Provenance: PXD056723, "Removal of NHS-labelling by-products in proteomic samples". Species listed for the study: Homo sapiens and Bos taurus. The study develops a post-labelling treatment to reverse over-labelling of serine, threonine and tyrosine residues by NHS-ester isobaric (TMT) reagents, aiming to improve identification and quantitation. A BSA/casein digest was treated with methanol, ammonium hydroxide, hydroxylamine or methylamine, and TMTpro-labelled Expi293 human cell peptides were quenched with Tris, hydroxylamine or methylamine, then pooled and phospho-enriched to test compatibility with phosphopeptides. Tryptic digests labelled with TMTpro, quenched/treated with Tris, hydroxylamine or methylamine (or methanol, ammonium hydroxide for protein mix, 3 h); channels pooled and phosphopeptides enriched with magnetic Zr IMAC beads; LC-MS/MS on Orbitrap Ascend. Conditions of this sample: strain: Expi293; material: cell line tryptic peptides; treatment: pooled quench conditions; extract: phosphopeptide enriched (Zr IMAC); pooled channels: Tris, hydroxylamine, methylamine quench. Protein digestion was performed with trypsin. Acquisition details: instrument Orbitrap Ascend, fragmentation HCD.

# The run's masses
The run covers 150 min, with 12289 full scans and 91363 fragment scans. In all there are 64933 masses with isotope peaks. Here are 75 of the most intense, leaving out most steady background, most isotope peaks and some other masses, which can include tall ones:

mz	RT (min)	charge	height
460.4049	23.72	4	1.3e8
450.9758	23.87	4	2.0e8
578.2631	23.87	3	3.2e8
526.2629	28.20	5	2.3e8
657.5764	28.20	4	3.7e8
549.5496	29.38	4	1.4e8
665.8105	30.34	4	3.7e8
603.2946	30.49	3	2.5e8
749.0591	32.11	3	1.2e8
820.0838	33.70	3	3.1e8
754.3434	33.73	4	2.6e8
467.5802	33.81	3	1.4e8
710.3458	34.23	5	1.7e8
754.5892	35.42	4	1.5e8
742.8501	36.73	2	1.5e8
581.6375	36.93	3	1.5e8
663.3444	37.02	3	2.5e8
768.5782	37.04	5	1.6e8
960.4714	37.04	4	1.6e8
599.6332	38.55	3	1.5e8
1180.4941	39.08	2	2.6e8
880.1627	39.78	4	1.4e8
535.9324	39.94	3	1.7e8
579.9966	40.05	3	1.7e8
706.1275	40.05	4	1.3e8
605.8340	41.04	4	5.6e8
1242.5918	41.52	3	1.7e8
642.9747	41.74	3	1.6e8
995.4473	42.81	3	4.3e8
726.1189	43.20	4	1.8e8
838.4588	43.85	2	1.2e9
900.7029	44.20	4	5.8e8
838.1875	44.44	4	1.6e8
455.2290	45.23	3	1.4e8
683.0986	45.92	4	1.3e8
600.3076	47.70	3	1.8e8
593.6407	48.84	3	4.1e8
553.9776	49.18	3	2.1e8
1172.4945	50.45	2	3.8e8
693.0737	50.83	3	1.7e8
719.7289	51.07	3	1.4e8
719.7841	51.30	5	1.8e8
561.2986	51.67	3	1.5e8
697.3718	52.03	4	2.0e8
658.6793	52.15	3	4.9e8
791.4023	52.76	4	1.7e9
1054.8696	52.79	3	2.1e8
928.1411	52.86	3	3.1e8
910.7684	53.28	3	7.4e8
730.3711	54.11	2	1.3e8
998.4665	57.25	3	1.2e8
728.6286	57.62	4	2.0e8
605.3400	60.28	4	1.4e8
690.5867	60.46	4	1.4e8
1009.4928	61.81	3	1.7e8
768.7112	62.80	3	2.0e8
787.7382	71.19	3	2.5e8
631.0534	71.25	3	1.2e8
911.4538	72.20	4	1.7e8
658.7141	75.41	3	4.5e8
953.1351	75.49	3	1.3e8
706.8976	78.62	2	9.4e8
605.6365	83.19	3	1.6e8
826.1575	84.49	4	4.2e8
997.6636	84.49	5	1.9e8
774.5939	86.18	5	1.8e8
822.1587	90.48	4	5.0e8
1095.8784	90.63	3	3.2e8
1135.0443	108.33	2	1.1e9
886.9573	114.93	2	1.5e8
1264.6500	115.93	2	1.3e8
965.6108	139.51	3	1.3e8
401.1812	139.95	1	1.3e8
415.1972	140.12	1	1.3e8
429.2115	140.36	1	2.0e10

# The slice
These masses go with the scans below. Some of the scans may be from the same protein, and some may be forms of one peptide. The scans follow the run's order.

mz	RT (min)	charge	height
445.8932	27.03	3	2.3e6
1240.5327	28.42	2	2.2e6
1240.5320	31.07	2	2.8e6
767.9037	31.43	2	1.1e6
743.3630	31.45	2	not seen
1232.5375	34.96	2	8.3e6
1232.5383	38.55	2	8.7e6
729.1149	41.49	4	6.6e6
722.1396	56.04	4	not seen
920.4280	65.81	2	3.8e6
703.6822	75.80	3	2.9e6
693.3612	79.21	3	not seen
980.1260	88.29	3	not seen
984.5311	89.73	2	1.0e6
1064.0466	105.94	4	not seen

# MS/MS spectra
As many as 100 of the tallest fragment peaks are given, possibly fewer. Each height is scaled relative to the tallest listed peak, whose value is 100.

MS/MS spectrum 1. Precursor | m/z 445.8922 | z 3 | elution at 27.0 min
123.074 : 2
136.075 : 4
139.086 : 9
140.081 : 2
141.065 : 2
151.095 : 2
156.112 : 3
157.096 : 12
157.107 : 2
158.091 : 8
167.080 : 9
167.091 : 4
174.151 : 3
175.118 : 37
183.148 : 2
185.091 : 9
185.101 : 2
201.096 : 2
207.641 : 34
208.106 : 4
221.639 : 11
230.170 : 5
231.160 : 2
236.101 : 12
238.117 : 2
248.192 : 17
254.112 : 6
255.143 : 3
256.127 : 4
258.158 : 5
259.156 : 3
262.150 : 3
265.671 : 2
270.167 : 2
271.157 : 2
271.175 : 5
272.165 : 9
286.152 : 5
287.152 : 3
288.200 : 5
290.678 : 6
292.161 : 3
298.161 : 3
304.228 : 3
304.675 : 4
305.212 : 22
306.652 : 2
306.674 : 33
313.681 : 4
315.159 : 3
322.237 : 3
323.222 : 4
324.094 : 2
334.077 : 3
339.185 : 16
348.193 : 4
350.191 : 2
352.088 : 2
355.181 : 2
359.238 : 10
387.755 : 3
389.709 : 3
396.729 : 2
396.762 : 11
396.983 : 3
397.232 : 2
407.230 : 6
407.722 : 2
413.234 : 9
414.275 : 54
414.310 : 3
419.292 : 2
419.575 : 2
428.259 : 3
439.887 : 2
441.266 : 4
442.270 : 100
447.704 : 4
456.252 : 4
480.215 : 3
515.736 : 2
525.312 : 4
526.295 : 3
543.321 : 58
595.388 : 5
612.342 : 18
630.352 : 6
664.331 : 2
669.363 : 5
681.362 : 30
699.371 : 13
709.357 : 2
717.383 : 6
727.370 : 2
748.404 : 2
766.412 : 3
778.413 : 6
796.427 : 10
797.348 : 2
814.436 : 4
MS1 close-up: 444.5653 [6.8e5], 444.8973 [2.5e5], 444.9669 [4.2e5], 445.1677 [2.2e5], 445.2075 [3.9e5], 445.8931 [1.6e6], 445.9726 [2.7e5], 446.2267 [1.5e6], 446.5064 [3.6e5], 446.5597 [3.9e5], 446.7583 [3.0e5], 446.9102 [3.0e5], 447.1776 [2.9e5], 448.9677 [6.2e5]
Fragment matches:
b1	442.270
y5	543.321
a1	414.275
y1	175.118
y6-H3PO4++	306.674
tag ion	305.212
y6-H3PO4	612.342
y7-H3PO4	699.371
int PS-CO	157.096
b1++	221.639
y8-H3PO4	796.427
y3	359.238
int PS	185.091
y5++	272.165
int PS-H2O	167.080
precursor-H3PO4+++	413.234
y1-NH3	158.091
y2	288.200
y2-NH3	271.175
b3-H2O++	304.675
b4-H3PO4++	348.193
y8++	447.704
y5-H2O	525.312
int PSA	256.127
b3++	313.681
b6-H2O++	480.215
y4-H2O	428.259
int PSS[Phospho]-H2O	334.077
y5-NH3	526.295
y1-H2O	157.107
int PSA-H2O	238.117
b7-H2O++	515.736
int PSS[Phospho]	352.088
y7	797.348
y7-H3PO4++	350.191
b2++	270.167
precursor-H2O+++	439.887
Candidates, best first:
* [TMTpro]-HPSS[Phospho]PSALR | 0.80
* [TMTpro]-HPS[Phospho]SPSALR | 0.20

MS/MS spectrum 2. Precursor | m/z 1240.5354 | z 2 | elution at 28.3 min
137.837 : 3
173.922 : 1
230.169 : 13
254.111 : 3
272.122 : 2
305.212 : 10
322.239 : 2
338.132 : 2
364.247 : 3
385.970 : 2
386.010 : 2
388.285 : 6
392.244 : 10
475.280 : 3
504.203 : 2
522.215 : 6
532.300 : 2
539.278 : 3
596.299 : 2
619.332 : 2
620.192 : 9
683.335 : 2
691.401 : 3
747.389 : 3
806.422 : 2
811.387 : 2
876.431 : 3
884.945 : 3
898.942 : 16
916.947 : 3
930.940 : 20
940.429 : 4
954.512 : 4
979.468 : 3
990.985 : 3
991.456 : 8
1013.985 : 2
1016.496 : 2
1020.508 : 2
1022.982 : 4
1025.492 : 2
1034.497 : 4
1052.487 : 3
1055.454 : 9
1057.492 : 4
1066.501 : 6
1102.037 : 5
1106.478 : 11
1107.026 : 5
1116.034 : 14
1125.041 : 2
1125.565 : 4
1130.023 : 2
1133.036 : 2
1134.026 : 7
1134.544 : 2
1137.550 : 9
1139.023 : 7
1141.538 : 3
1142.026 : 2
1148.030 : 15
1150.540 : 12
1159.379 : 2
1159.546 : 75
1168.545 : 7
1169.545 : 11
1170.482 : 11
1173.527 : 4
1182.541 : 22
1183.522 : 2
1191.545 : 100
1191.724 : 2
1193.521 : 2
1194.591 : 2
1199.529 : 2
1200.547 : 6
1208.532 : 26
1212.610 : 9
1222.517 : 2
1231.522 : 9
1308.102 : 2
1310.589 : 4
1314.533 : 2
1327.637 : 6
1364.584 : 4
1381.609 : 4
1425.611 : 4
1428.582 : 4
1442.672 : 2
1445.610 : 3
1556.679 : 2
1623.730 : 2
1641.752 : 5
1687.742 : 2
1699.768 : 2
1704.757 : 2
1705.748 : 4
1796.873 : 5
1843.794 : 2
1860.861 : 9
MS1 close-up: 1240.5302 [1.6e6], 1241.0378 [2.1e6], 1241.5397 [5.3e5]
Fragment matches:
precursor-H3PO4++	1191.545
precursor-CH4SO++	1208.532
b12++	930.940
b8	1170.482
b15++	1106.478
tag ion	305.212
b1	392.244
y9-H3PO4	1212.610
precursor-H2O++	1231.522
b12	1860.861
y5	620.192
b7	1055.454
b7-CH4SO	991.456
b16-H3PO4++	1139.023
y5-H3PO4	522.215
y10-H3PO4	1327.637
b12-CH4SO	1796.873
y6-H3PO4	954.512
b11	1428.582
y9	1310.589
y10	1425.611
b11-CH4SO	1364.584
b6	940.429
b15-H3PO4++	1057.492
b14++	1022.982
a1	364.247
b2-CH4SO	475.280
b6-CH4SO	876.431
b2	539.278
y6	1052.487
int SGNK[TMTpro]	691.401
b13++	979.468
b5-CH4SO	747.389
b14-H2O++	1013.985
y3-H3PO4	338.132
b3	596.299
b5	811.387
b10	1314.533
b3-CH4SO	532.300
y11-H3PO4	1442.672
y13-H3PO4	1699.768
b4	683.335
b4-CH4SO	619.332
b9-CH4SO	1193.521
Candidates, best first:
* [TMTpro]-SM[Oxidation]GSQEDDSGNK[TMTpro]PSS[Phospho]YS | 0.75
* [TMTpro]-SM[Oxidation]GSQEDDSGNK[TMTpro]PS[Phospho]SYS | 0.15

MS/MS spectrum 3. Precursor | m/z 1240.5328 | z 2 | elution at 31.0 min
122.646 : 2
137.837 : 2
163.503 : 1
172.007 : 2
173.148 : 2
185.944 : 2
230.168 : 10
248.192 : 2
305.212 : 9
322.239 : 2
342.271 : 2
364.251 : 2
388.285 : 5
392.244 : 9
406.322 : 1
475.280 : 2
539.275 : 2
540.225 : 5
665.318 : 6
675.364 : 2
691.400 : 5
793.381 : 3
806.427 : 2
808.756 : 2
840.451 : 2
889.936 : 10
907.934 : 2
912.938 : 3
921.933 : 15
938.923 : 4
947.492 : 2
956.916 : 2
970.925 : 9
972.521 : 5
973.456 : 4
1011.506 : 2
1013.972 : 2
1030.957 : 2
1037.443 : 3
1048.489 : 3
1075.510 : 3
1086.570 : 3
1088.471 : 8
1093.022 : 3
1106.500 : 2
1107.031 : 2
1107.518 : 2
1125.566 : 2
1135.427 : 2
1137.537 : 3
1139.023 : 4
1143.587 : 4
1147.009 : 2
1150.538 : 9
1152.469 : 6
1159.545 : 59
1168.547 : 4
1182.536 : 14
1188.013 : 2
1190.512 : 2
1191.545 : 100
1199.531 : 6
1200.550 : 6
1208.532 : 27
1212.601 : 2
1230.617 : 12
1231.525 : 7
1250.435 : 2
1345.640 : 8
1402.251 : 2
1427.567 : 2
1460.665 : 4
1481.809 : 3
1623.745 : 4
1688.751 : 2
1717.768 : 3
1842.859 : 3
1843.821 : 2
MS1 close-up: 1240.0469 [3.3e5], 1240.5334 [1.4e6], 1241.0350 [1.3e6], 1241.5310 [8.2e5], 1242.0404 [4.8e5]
Fragment matches:
precursor-H3PO4++	1191.545
precursor-CH4SO++	1208.532
b12-H3PO4++	921.933
y9	1230.617
tag ion	305.212
b12++	970.925
b1	392.244
y10	1345.640
precursor-H2O++	1231.525
b8-H3PO4	1152.469
b4-H3PO4	665.318
y6	972.521
y5	540.225
int SGNK[TMTpro]	691.400
y8	1143.587
b16-H3PO4++	1139.023
y11	1460.665
y13	1717.768
b12-H3PO4	1842.859
b7-H3PO4	1037.443
b5-H3PO4	793.381
y7	1086.570
b14-H3PO4++	1013.972
b8	1250.435
y15-H3PO4	1843.821
b7	1135.427
y8-H2O	1125.566
a1	364.251
b16++	1188.013
b2	539.275
y9-H2O	1212.601
b2-CH4SO	475.280
Candidates, best first:
* [TMTpro]-SM[Oxidation]GS[Phospho]QEDDSGNK[TMTpro]PSSYS | 0.99

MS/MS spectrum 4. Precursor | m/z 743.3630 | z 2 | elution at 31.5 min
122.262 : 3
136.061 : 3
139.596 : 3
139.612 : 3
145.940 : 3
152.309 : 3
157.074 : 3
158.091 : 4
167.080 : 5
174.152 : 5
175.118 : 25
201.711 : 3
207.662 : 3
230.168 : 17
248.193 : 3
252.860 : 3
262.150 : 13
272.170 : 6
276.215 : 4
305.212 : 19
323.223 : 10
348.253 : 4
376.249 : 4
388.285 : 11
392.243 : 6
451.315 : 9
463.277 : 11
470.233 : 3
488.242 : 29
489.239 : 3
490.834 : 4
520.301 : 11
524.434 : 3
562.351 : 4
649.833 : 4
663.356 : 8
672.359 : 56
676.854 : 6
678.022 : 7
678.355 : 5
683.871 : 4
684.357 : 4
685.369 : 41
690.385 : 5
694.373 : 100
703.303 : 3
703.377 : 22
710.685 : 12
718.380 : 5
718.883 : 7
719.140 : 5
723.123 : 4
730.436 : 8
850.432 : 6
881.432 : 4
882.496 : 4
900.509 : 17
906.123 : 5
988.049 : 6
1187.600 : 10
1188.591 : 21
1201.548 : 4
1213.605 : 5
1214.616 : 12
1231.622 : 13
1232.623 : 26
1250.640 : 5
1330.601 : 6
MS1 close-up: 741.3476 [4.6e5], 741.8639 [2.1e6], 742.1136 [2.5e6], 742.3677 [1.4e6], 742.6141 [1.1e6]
Fragment matches:
precursor-H3PO4++	694.373
y4	488.242
y1	175.118
tag ion	305.212
b6-H3PO4	900.509
y2	262.150
b2	520.301
b4	730.436
b1	392.243
y1-NH3	158.091
y4-H2O	470.233
Candidates, best first:
* [TMTpro]-SQPLTS[Phospho]PESR | 0.95

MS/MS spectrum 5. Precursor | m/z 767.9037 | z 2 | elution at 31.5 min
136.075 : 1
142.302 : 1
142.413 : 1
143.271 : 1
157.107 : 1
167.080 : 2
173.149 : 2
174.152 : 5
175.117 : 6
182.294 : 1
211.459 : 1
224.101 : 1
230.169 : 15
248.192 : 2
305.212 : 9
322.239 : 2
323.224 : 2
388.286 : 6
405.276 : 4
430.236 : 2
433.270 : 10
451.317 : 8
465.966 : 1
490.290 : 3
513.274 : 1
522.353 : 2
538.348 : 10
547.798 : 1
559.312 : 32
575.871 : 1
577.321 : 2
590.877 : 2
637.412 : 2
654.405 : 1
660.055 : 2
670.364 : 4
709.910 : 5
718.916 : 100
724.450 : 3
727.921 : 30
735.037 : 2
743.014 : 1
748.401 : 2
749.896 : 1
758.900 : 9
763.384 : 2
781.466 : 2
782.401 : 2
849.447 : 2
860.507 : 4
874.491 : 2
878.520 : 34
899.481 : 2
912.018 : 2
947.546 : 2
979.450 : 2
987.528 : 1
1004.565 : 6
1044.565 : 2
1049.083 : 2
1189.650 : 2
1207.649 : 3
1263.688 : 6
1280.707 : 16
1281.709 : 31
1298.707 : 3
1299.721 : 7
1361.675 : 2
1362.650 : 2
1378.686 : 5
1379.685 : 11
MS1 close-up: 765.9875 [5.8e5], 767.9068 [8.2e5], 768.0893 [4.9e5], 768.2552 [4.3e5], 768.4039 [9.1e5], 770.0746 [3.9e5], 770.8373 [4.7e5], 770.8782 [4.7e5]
Fragment matches:
precursor-H3PO4++	718.916
y6	878.520
b3-H3PO4	559.312
y2	538.348
b1	433.270
precursor-H2O++	758.900
tag ion	305.212
y1	451.317
y8-H3PO4	1004.565
y6-H2O	860.507
a1	405.276
y4	724.450
b2	490.290
b7-H2O	979.450
y5	781.466
y3	637.412
b7-H3PO4	899.481
y7-H3PO4	947.546
Candidates, best first:
* [TMTpro]-QGS[Phospho]PGSVSK[TMTpro] | 0.99

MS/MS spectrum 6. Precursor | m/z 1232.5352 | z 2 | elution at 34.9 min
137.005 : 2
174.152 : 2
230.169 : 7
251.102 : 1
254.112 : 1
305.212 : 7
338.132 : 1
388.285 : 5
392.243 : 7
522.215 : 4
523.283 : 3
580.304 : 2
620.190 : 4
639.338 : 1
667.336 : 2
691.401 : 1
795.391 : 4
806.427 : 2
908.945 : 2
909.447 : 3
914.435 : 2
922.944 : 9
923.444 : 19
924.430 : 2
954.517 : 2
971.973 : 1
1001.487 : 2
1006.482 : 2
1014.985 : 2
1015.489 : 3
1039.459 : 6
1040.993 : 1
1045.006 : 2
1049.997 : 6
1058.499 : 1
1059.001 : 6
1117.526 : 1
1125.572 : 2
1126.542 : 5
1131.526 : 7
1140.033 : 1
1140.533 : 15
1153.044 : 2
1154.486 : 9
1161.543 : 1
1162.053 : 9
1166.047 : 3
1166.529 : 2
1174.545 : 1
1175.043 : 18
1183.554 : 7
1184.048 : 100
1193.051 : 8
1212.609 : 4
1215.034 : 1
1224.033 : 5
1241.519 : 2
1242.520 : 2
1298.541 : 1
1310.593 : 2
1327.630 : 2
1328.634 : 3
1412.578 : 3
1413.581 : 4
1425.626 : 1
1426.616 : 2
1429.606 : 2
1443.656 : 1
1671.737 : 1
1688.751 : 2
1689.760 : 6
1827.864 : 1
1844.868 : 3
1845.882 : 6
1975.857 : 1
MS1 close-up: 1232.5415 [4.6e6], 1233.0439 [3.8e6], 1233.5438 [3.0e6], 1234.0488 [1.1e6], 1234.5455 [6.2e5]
Fragment matches:
b8	1154.486
b12++	922.944
tag ion	305.212
b1	392.243
precursor-H3PO4++	1183.554
b12 M+1	1845.882
b7	1039.459
precursor-NH3++	1224.033
y5	620.190
y9-H3PO4	1212.609
y5-H3PO4	522.215
b11 M+1	1413.581
b5	795.391
b14++ M+1	1015.489
b12	1844.868
b11	1412.578
b2	523.283
y10-H3PO4 M+1	1328.634
b4	667.336
y10-H3PO4	1327.630
y6-H3PO4	954.517
y9	1310.593
y8-H3PO4	1125.572
b6	924.430
b14++	1014.985
b12-NH3++	914.435
b3	580.304
y7	1166.529
b9 M+1	1242.520
b14-NH3++	1006.482
b9	1241.519
b10	1298.541
a4	639.338
int SGNK[TMTpro]	691.401
b12-NH3	1827.864
y2-H2O	251.102
y3-H3PO4	338.132
Candidates, best first:
* [TMTpro]-SMGSQEDDSGNK[TMTpro]PSS[Phospho]YS | 0.50
* [TMTpro]-SMGSQEDDSGNK[TMTpro]PSSYS[Phospho] | 0.45

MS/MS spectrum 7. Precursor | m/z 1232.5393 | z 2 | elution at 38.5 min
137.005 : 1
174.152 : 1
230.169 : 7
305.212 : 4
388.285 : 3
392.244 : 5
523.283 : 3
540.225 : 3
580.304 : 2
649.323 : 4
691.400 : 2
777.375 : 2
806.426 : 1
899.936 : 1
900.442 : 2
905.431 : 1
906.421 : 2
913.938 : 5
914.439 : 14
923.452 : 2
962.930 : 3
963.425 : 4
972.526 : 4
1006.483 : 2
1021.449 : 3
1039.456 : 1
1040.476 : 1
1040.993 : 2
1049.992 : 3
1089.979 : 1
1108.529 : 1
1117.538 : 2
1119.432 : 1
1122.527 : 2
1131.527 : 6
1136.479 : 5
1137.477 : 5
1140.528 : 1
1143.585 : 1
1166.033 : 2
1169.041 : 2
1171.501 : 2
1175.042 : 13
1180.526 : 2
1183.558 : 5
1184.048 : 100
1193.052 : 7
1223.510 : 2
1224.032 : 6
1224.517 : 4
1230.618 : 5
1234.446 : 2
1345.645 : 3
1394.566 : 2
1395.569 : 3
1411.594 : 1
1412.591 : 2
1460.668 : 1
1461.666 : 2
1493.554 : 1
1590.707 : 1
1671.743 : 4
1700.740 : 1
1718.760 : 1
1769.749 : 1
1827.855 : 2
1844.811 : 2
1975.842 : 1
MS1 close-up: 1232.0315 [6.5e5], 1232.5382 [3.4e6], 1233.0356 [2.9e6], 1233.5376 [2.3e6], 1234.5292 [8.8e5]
Compared with scan 3, the neutral mass is about 15.99 Da lighter. The peaks in common include that scan's b1, y5, y6, y8, y9, y10 and y11. Shifted by that mass, divided by the ion's charge: that scan's b2 to 523.283, b7 to 1119.432, b8 to 1234.446, b12++ to 962.930.
Fragment matches:
precursor-NH3++	1224.032
b1	392.244
y9	1230.618
b12-H3PO4++	913.938
b8-H3PO4 M+1	1137.477
b8-H3PO4	1136.479
precursor-H3PO4++	1183.558
tag ion	305.212
b12++ M+1	963.425
y6	972.526
b4-H3PO4	649.323
b7-H3PO4	1021.449
b2	523.283
b12++	962.930
y10	1345.645
y5	540.225
b11-H3PO4 M+1	1395.569
b5-H3PO4	777.375
y11 M+1	1461.666
b16-NH3++	1171.501
b3	580.304
b11-H3PO4	1394.566
b6-H3PO4	906.421
int SGNK[TMTpro]	691.400
b8	1234.446
b9-H3PO4	1223.510
y8	1143.585
y11	1460.668
b7	1119.432
b15-NH3++	1089.979
y13-NH3	1700.740
Candidates, best first:
* [TMTpro]-SMGS[Phospho]QEDDSGNK[TMTpro]PSSYS | 0.99

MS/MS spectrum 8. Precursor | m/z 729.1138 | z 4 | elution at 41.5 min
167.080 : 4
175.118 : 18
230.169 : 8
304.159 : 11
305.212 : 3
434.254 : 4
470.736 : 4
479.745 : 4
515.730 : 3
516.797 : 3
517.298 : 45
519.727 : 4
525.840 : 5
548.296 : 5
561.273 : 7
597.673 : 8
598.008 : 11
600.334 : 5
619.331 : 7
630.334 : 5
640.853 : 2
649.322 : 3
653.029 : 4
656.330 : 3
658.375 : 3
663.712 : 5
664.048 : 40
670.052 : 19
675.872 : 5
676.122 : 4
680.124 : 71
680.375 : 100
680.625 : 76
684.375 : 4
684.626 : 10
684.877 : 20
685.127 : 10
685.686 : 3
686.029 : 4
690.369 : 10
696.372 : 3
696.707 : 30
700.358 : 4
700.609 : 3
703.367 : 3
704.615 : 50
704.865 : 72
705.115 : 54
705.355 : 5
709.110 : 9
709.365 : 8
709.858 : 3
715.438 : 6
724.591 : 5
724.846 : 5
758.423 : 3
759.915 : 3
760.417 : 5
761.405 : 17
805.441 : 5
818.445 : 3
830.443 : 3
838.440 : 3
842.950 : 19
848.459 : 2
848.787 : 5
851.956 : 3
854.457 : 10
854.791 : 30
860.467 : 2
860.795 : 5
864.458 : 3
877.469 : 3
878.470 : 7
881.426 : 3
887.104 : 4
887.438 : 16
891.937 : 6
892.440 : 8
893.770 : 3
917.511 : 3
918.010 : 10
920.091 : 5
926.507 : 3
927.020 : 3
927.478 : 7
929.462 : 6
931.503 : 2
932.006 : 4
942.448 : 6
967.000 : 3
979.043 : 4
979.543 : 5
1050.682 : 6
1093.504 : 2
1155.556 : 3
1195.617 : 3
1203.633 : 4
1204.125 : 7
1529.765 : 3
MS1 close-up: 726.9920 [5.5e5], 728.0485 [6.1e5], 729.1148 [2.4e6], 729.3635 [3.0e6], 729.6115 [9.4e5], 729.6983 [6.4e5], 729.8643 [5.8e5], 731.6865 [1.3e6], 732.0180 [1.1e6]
Fragment matches:
precursor-H3PO4++++ M+1	704.865
precursor-H3PO4++++ M+2	705.115
precursor-H3PO4++++	704.615
y6++	517.298
y1	175.118
b5	761.405
y2	304.159
b4	690.369
b15-H3PO4++ M+1	892.440
b7-H3PO4	927.478
b3	619.331
b15-H3PO4++	891.937
b13-H3PO4++ M+1	760.417
b2	548.296
y14+++	630.334
y8-H3PO4++	600.334
b11-H3PO4++	675.872
y10-H3PO4++	684.375
b1	434.254
tag ion	305.212
b13-H3PO4++	759.915
y8++	649.322
Candidates, best first:
* [TMTpro]-ENAAAPS[Phospho]PVRAPAPS[Phospho]PAK[TMTpro]EER | 0.99

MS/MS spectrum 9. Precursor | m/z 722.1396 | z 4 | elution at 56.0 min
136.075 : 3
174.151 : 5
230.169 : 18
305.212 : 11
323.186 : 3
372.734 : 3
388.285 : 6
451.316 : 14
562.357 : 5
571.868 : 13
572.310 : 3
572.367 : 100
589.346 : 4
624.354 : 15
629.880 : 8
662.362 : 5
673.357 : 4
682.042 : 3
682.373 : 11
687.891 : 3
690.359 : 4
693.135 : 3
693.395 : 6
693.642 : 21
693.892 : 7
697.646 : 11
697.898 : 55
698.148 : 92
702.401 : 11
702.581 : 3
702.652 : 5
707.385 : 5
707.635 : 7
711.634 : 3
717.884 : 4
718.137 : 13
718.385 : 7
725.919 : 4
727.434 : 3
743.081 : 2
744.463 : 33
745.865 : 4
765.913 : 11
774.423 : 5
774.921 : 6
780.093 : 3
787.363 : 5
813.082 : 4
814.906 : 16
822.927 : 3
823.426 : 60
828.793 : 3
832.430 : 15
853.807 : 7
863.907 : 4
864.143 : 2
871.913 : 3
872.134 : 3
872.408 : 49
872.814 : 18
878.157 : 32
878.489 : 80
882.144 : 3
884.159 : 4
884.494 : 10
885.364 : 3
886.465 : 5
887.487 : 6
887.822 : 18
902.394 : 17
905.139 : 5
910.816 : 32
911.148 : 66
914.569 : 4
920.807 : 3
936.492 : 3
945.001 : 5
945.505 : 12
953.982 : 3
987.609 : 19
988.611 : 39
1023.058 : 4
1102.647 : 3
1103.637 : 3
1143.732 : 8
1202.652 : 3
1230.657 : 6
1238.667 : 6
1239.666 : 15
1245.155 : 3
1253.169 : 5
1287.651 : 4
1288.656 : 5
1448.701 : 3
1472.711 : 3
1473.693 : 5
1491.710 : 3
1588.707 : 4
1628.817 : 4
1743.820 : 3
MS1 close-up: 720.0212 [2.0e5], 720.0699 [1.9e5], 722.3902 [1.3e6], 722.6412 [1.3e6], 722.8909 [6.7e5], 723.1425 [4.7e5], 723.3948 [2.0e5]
Fragment matches:
precursor-NH3++++ M+1	718.137
tag ion	305.212
b7	1143.732
precursor-NH3++++ M+2	718.385
precursor-NH3++++	717.884
y15++	871.913
Candidates, best first:
* [TMTpro]-VLVVWIEDQTSHNM[Oxidation]PLSQSLIR | 0.50

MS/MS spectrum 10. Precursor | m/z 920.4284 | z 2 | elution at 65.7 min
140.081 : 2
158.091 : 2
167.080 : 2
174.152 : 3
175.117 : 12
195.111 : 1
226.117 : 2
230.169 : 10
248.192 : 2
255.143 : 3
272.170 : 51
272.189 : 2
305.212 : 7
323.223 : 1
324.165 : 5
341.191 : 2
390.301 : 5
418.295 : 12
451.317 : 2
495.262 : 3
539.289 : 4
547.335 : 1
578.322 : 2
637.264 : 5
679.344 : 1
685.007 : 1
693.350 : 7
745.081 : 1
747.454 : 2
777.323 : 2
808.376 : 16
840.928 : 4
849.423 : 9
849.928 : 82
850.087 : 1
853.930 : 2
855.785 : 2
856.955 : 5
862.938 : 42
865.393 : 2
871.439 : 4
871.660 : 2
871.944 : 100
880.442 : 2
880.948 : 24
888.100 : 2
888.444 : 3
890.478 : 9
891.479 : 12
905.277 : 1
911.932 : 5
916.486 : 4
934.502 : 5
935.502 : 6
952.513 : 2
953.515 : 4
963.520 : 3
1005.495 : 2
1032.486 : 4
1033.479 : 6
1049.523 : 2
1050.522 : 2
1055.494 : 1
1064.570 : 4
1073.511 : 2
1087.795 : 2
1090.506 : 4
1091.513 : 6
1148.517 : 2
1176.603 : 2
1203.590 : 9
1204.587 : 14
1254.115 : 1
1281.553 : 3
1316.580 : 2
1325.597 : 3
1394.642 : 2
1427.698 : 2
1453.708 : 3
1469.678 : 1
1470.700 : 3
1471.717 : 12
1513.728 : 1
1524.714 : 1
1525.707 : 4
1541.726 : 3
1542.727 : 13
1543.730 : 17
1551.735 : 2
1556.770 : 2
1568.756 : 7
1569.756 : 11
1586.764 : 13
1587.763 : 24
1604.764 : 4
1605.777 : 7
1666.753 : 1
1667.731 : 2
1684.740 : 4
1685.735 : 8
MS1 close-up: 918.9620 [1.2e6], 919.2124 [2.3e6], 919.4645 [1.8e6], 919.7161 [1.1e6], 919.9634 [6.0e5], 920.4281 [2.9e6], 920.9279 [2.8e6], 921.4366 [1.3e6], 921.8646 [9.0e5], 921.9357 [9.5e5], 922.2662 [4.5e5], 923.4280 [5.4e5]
Fragment matches:
y2	272.170
b4	808.376
b1	418.295
y1	175.117
b8	1203.590
b3	693.350
tag ion	305.212
y9-H3PO4 M+1	935.502
y5	637.264
y9-H3PO4	934.502
a1	390.301
precursor-H3PO4++	871.439
y5-H3PO4	539.289
y9	1032.486
b7	1090.506
y2-NH3	255.143
b11-H3PO4	1470.700
b5	865.393
y3-H3PO4	341.191
y1-NH3	158.091
y10-H3PO4	1049.523
b2	578.322
Candidates, best first:
* [TMTpro]-LC[Carbamidomethyl]DDGPQLPTS[Phospho]PR | 0.98

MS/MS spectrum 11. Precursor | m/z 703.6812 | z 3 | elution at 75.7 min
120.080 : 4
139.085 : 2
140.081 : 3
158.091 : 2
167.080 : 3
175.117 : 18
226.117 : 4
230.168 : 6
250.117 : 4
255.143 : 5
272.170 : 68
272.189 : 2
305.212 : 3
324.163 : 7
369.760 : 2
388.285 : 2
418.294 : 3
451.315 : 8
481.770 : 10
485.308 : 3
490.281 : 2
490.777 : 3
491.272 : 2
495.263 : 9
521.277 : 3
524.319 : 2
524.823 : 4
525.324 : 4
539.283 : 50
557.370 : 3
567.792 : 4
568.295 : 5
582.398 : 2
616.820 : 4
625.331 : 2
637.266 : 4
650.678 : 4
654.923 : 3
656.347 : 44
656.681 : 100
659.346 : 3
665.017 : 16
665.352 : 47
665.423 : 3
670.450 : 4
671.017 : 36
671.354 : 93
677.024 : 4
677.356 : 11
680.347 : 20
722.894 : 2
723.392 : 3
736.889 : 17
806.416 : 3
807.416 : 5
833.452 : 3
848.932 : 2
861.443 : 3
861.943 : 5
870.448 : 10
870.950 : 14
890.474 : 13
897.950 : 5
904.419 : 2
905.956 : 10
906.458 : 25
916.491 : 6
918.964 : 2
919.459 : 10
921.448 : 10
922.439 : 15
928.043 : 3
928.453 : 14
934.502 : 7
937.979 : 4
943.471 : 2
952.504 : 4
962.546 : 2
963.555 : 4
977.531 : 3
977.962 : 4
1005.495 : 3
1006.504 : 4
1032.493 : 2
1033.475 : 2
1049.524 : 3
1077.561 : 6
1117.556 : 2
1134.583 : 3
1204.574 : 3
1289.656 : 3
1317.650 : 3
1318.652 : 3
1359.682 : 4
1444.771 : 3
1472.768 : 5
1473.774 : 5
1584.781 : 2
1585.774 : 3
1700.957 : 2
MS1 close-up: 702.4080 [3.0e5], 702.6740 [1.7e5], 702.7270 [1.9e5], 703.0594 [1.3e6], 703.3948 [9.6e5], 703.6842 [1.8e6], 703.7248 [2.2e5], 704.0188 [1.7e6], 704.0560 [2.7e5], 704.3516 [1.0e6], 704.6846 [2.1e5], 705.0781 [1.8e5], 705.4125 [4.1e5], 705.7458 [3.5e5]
Against scan 10, the neutral mass is about 269.18 Da heavier. Shared peaks include scan 10's b1, y1, y2 and y5. Moved by the same mass: scan 10's b4 to 1077.561 (b6 here), b5 to 1134.583 (b7 here), b7 to 1359.682 (b9 here), b8 to 1472.768 (b10 here).
Fragment matches:
y2	272.170
b6++	539.283
precursor-H3PO4+++	671.017
b9++	680.347
y1	175.117
b10++	736.889
b13-H3PO4++ M+1	870.950
b5++	481.770
b13-H3PO4++	870.448
y9-H3PO4	934.502
b6	1077.561
y2-NH3	255.143
b7++ M+1	568.295
b10 M+1	1473.774
b10	1472.768
b7++	567.792
b3-NH3	670.450
y5	637.266
int PQ	226.117
b9	1359.682
b1	418.294
a10	1444.771
b2-NH3	557.370
b7	1134.583
tag ion	305.212
y10-H3PO4	1049.524
y1-NH3	158.091
b7-NH3	1117.556
b14-H3PO4++	918.964
Candidates, best first:
* [TMTpro]-LRLC[Carbamidomethyl]DDGPQLPTS[Phospho]PR | 0.98

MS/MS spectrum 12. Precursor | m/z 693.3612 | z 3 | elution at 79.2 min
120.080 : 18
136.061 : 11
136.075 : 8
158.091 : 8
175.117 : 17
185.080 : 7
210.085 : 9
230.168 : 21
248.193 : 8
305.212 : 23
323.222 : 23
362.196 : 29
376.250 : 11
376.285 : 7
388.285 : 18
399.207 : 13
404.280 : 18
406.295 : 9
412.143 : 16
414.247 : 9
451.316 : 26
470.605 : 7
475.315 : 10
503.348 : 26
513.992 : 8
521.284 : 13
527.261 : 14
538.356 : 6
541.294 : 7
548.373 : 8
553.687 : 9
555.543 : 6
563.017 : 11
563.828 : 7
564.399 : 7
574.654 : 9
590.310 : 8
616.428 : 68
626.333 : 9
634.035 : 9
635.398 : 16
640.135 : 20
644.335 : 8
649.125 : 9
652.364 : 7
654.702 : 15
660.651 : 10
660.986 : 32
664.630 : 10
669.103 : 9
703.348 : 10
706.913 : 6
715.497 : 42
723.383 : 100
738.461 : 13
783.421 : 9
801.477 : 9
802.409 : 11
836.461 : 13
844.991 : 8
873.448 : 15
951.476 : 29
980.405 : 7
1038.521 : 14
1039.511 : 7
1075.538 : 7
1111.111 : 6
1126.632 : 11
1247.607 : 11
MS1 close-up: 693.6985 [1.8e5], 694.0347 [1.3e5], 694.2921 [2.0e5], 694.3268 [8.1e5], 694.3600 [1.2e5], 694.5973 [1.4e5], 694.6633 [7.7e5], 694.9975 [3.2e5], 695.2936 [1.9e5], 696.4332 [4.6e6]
Fragment matches:
y6	723.383
b3	616.428
b4	715.497
y6++	362.196
b2	503.348
tag ion	305.212
b1	404.280
y1	175.117
y9	1038.521
y4	527.261
y3	399.207
y7	836.461
y5	626.333
y1-NH3	158.091
a1	376.285
Candidates, best first:
* [TMTpro]-VVLVSS[Phospho]ASDIPVQSHR | 0.70
* [TMTpro]-VVLVS[Phospho]SASDIPVQSHR | 0.25

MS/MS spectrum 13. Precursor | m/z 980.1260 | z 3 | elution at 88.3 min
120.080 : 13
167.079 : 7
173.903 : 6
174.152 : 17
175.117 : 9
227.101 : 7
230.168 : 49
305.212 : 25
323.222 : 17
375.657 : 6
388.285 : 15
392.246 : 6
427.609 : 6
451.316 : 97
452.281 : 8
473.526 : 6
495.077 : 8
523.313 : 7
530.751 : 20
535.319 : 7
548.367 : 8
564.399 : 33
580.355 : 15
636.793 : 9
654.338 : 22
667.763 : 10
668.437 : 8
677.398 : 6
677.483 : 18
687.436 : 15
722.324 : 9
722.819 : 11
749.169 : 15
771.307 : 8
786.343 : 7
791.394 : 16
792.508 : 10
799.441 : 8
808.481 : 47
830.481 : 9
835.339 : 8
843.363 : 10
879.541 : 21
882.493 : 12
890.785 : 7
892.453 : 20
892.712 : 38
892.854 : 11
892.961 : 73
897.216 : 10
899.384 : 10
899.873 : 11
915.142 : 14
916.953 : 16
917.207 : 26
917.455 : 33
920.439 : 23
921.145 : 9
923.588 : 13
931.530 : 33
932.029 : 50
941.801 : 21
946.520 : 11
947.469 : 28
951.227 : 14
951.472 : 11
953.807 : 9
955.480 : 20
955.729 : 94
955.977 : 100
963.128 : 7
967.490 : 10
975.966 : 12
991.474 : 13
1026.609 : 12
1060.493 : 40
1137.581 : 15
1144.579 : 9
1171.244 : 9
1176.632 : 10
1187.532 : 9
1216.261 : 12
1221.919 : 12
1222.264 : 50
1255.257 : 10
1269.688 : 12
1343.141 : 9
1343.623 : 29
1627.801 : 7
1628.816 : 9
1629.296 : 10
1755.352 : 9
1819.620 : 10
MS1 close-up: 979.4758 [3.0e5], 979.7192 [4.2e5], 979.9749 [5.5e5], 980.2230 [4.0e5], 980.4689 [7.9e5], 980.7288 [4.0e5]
Fragment matches:
y1	451.316
b7-H3PO4	1060.493
y2	564.399
precursor-H3PO4+++	947.469
tag ion	305.212
b5	920.439
b3	654.338
y5	879.541
b7-H3PO4++	530.751
y3	677.483
b4	791.394
Imm-F	120.080
b6	991.474
y6	1026.609
y8	1269.688
b11-H3PO4++ M+1	722.819
b13-H3PO4++	843.363
y4	792.508
b11-H3PO4++	722.324
b9-H3PO4++	636.793
b11++	771.307
b12++	835.339
b12-H3PO4++	786.343
Candidates, best first:
* [TMTpro]-YGEHEAS[Phospho]PDNGQNEFSDIIK[TMTpro] | 0.99

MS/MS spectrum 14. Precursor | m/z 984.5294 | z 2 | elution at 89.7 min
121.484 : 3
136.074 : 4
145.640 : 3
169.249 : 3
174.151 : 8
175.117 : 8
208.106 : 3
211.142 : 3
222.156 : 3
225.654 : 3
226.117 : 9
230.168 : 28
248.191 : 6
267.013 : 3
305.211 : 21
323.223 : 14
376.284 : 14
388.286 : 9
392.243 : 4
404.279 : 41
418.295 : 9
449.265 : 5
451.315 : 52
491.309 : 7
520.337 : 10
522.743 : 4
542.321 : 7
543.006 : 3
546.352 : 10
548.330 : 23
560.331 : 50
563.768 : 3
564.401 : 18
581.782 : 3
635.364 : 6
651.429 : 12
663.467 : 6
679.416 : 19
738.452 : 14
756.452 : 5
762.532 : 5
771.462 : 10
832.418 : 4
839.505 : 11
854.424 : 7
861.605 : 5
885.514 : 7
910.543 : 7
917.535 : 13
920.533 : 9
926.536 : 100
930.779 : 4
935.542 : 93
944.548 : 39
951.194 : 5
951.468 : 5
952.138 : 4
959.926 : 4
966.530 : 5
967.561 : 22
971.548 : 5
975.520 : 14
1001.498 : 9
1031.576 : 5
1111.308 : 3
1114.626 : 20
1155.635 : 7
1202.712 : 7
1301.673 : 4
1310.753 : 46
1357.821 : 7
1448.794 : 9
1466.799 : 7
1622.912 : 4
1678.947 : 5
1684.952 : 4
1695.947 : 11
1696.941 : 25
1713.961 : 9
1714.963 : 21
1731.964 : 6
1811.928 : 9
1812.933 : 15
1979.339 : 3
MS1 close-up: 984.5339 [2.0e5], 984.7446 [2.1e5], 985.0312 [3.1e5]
Fragment matches:
precursor-H3PO4++	935.542
y1	451.315
b3-H3PO4	560.331
y10	1310.753
b1	404.279
y7	967.561
tag ion	305.211
y8	1114.626
y2	564.401
precursor-H2O++	975.520
a1	376.284
y4	738.452
y3	651.429
y5	839.505
b6	1001.498
y6	910.543
b5	854.424
b2	491.309
y12-H3PO4	1466.799
b5-H3PO4	756.452
b8-H3PO4	1031.576
Candidates, best first:
* [TMTpro]-VSS[Phospho]PVFGATSSIK[TMTpro] | 0.99

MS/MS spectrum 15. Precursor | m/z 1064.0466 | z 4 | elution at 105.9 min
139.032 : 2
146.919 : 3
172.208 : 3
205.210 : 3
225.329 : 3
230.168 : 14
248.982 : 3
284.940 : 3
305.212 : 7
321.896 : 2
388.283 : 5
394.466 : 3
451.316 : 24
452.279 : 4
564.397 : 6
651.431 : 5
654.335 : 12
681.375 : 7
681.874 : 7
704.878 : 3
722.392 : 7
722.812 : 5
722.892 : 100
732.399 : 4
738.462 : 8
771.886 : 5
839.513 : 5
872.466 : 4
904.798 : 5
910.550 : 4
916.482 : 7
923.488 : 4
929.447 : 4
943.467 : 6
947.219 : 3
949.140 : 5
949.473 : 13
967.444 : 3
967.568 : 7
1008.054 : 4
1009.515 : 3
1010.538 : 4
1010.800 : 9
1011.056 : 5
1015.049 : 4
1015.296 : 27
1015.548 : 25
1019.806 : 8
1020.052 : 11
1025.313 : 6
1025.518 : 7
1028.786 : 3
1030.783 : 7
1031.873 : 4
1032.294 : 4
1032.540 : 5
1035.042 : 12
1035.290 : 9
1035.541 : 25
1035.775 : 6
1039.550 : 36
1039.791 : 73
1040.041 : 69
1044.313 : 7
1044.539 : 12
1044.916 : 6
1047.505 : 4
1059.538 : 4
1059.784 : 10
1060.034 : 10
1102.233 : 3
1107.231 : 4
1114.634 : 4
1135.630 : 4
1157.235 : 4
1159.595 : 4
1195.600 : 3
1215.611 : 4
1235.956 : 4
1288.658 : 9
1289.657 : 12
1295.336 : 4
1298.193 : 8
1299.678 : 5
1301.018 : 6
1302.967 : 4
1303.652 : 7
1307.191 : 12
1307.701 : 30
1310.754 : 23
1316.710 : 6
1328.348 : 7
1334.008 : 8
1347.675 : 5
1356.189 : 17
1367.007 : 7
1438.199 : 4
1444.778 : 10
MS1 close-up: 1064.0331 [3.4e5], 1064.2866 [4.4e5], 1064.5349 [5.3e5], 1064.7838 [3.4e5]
Compared with scan 14, this peptide measures about 2285.11 Da heavier. Shared peaks include that scan's y2, y3, y4, y5, y6, y7, y8 and y10.
Fragment matches:
b8-H3PO4++	722.892
precursor-H3PO4++++	1039.550
y22-H3PO4++ M+1	1307.701
y1	451.316
y10	1310.754
y22++	1356.189
y22-H3PO4++	1307.191
b3	654.335
b8-H3PO4	1444.778
precursor-NH3++++	1059.784
precursor-NH3++++ M+1	1060.034
y4	738.462
b7++ M+1	681.874
b7++	681.375
tag ion	305.212
y7	967.568
y2	564.397
b8++	771.886
y3	651.431
y22-NH3++	1347.675
y5	839.513
b1	452.279
b6	929.447
y8	1114.634
y23-NH3++	1438.199
precursor-H2O++++	1059.538
y6	910.550
Candidates, best first:
* [TMTpro]-FSDSTSK[TMTpro]T[Phospho]PPQEELPTRVSS[Phospho]PVFGATSSIK[TMTpro] | 0.75
* [TMTpro]-FSDSTSK[TMTpro]T[Phospho]PPQEELPTRVS[Phospho]SPVFGATSSIK[TMTpro] | 0.20
* [TMTpro]-FSDSTSK[TMTpro]T[Phospho]PPQEELPT[Phospho]RVSSPVFGATSSIK[TMTpro] | 0.05

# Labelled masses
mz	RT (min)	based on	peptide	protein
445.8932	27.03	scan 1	[TMTpro]-HPSS[Phospho]PSALR (site uncertain)	SORBS3
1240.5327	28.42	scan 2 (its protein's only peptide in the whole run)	[TMTpro]-SM[Oxidation]GSQEDDSGNK[TMTpro]PSS[Phospho]YS (site uncertain)	COPS3 (rests on one peptide)
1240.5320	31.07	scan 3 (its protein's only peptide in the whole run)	[TMTpro]-SM[Oxidation]GS[Phospho]QEDDSGNK[TMTpro]PSSYS	COPS3 (rests on one peptide)
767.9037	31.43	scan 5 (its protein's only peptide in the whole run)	[TMTpro]-QGS[Phospho]PGSVSK[TMTpro]	IGF2BP3 (rests on one peptide)
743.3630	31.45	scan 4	[TMTpro]-SQPLTS[Phospho]PESR	UTRN
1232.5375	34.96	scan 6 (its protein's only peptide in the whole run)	[TMTpro]-SMGSQEDDSGNK[TMTpro]PSS[Phospho]YS (site uncertain)	COPS3 (rests on one peptide)
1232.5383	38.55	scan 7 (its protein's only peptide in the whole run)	[TMTpro]-SMGS[Phospho]QEDDSGNK[TMTpro]PSSYS	COPS3 (rests on one peptide)
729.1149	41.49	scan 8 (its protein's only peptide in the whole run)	[TMTpro]-ENAAAPS[Phospho]PVRAPAPS[Phospho]PAK[TMTpro]EER	PALM (rests on one peptide)
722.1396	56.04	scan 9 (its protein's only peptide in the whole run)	[TMTpro]-VLVVWIEDQTSHNM[Oxidation]PLSQSLIR (only a guess)	Tigger transposable element derived 1 (A0AAA9SX07), if the peptide is right (rests on one peptide)
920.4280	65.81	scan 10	[TMTpro]-LC[Carbamidomethyl]DDGPQLPTS[Phospho]PR	SORBS3
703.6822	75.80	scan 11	[TMTpro]-LRLC[Carbamidomethyl]DDGPQLPTS[Phospho]PR	SORBS3
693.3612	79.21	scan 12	[TMTpro]-VVLVSS[Phospho]ASDIPVQSHR (site uncertain)	UTRN
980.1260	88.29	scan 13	[TMTpro]-YGEHEAS[Phospho]PDNGQNEFSDIIK[TMTpro]	UTRN
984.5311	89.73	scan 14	[TMTpro]-VSS[Phospho]PVFGATSSIK[TMTpro]	RBBP8
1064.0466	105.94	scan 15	[TMTpro]-FSDSTSK[TMTpro]T[Phospho]PPQEELPTRVSS[Phospho]PVFGATSSIK[TMTpro] (site uncertain)	RBBP8

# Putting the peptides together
- Scans 1, 10 and 11: 3 peptides of Vinexin (SORBS3, O60504). These scans cover residues 518-532 and 542-550 of its 671 residues.
- Scans 4, 12 and 13: 3 peptides of Utrophin (UTRN, P46939). These scans cover residues 4-23, 1400-1409 and 2206-2221 of its 3433 residues.
- Scans 14 and 15: 2 peptides of DNA endonuclease RBBP8 (RBBP8, Q99708). These scans cover residues 308-337 of its 897 residues.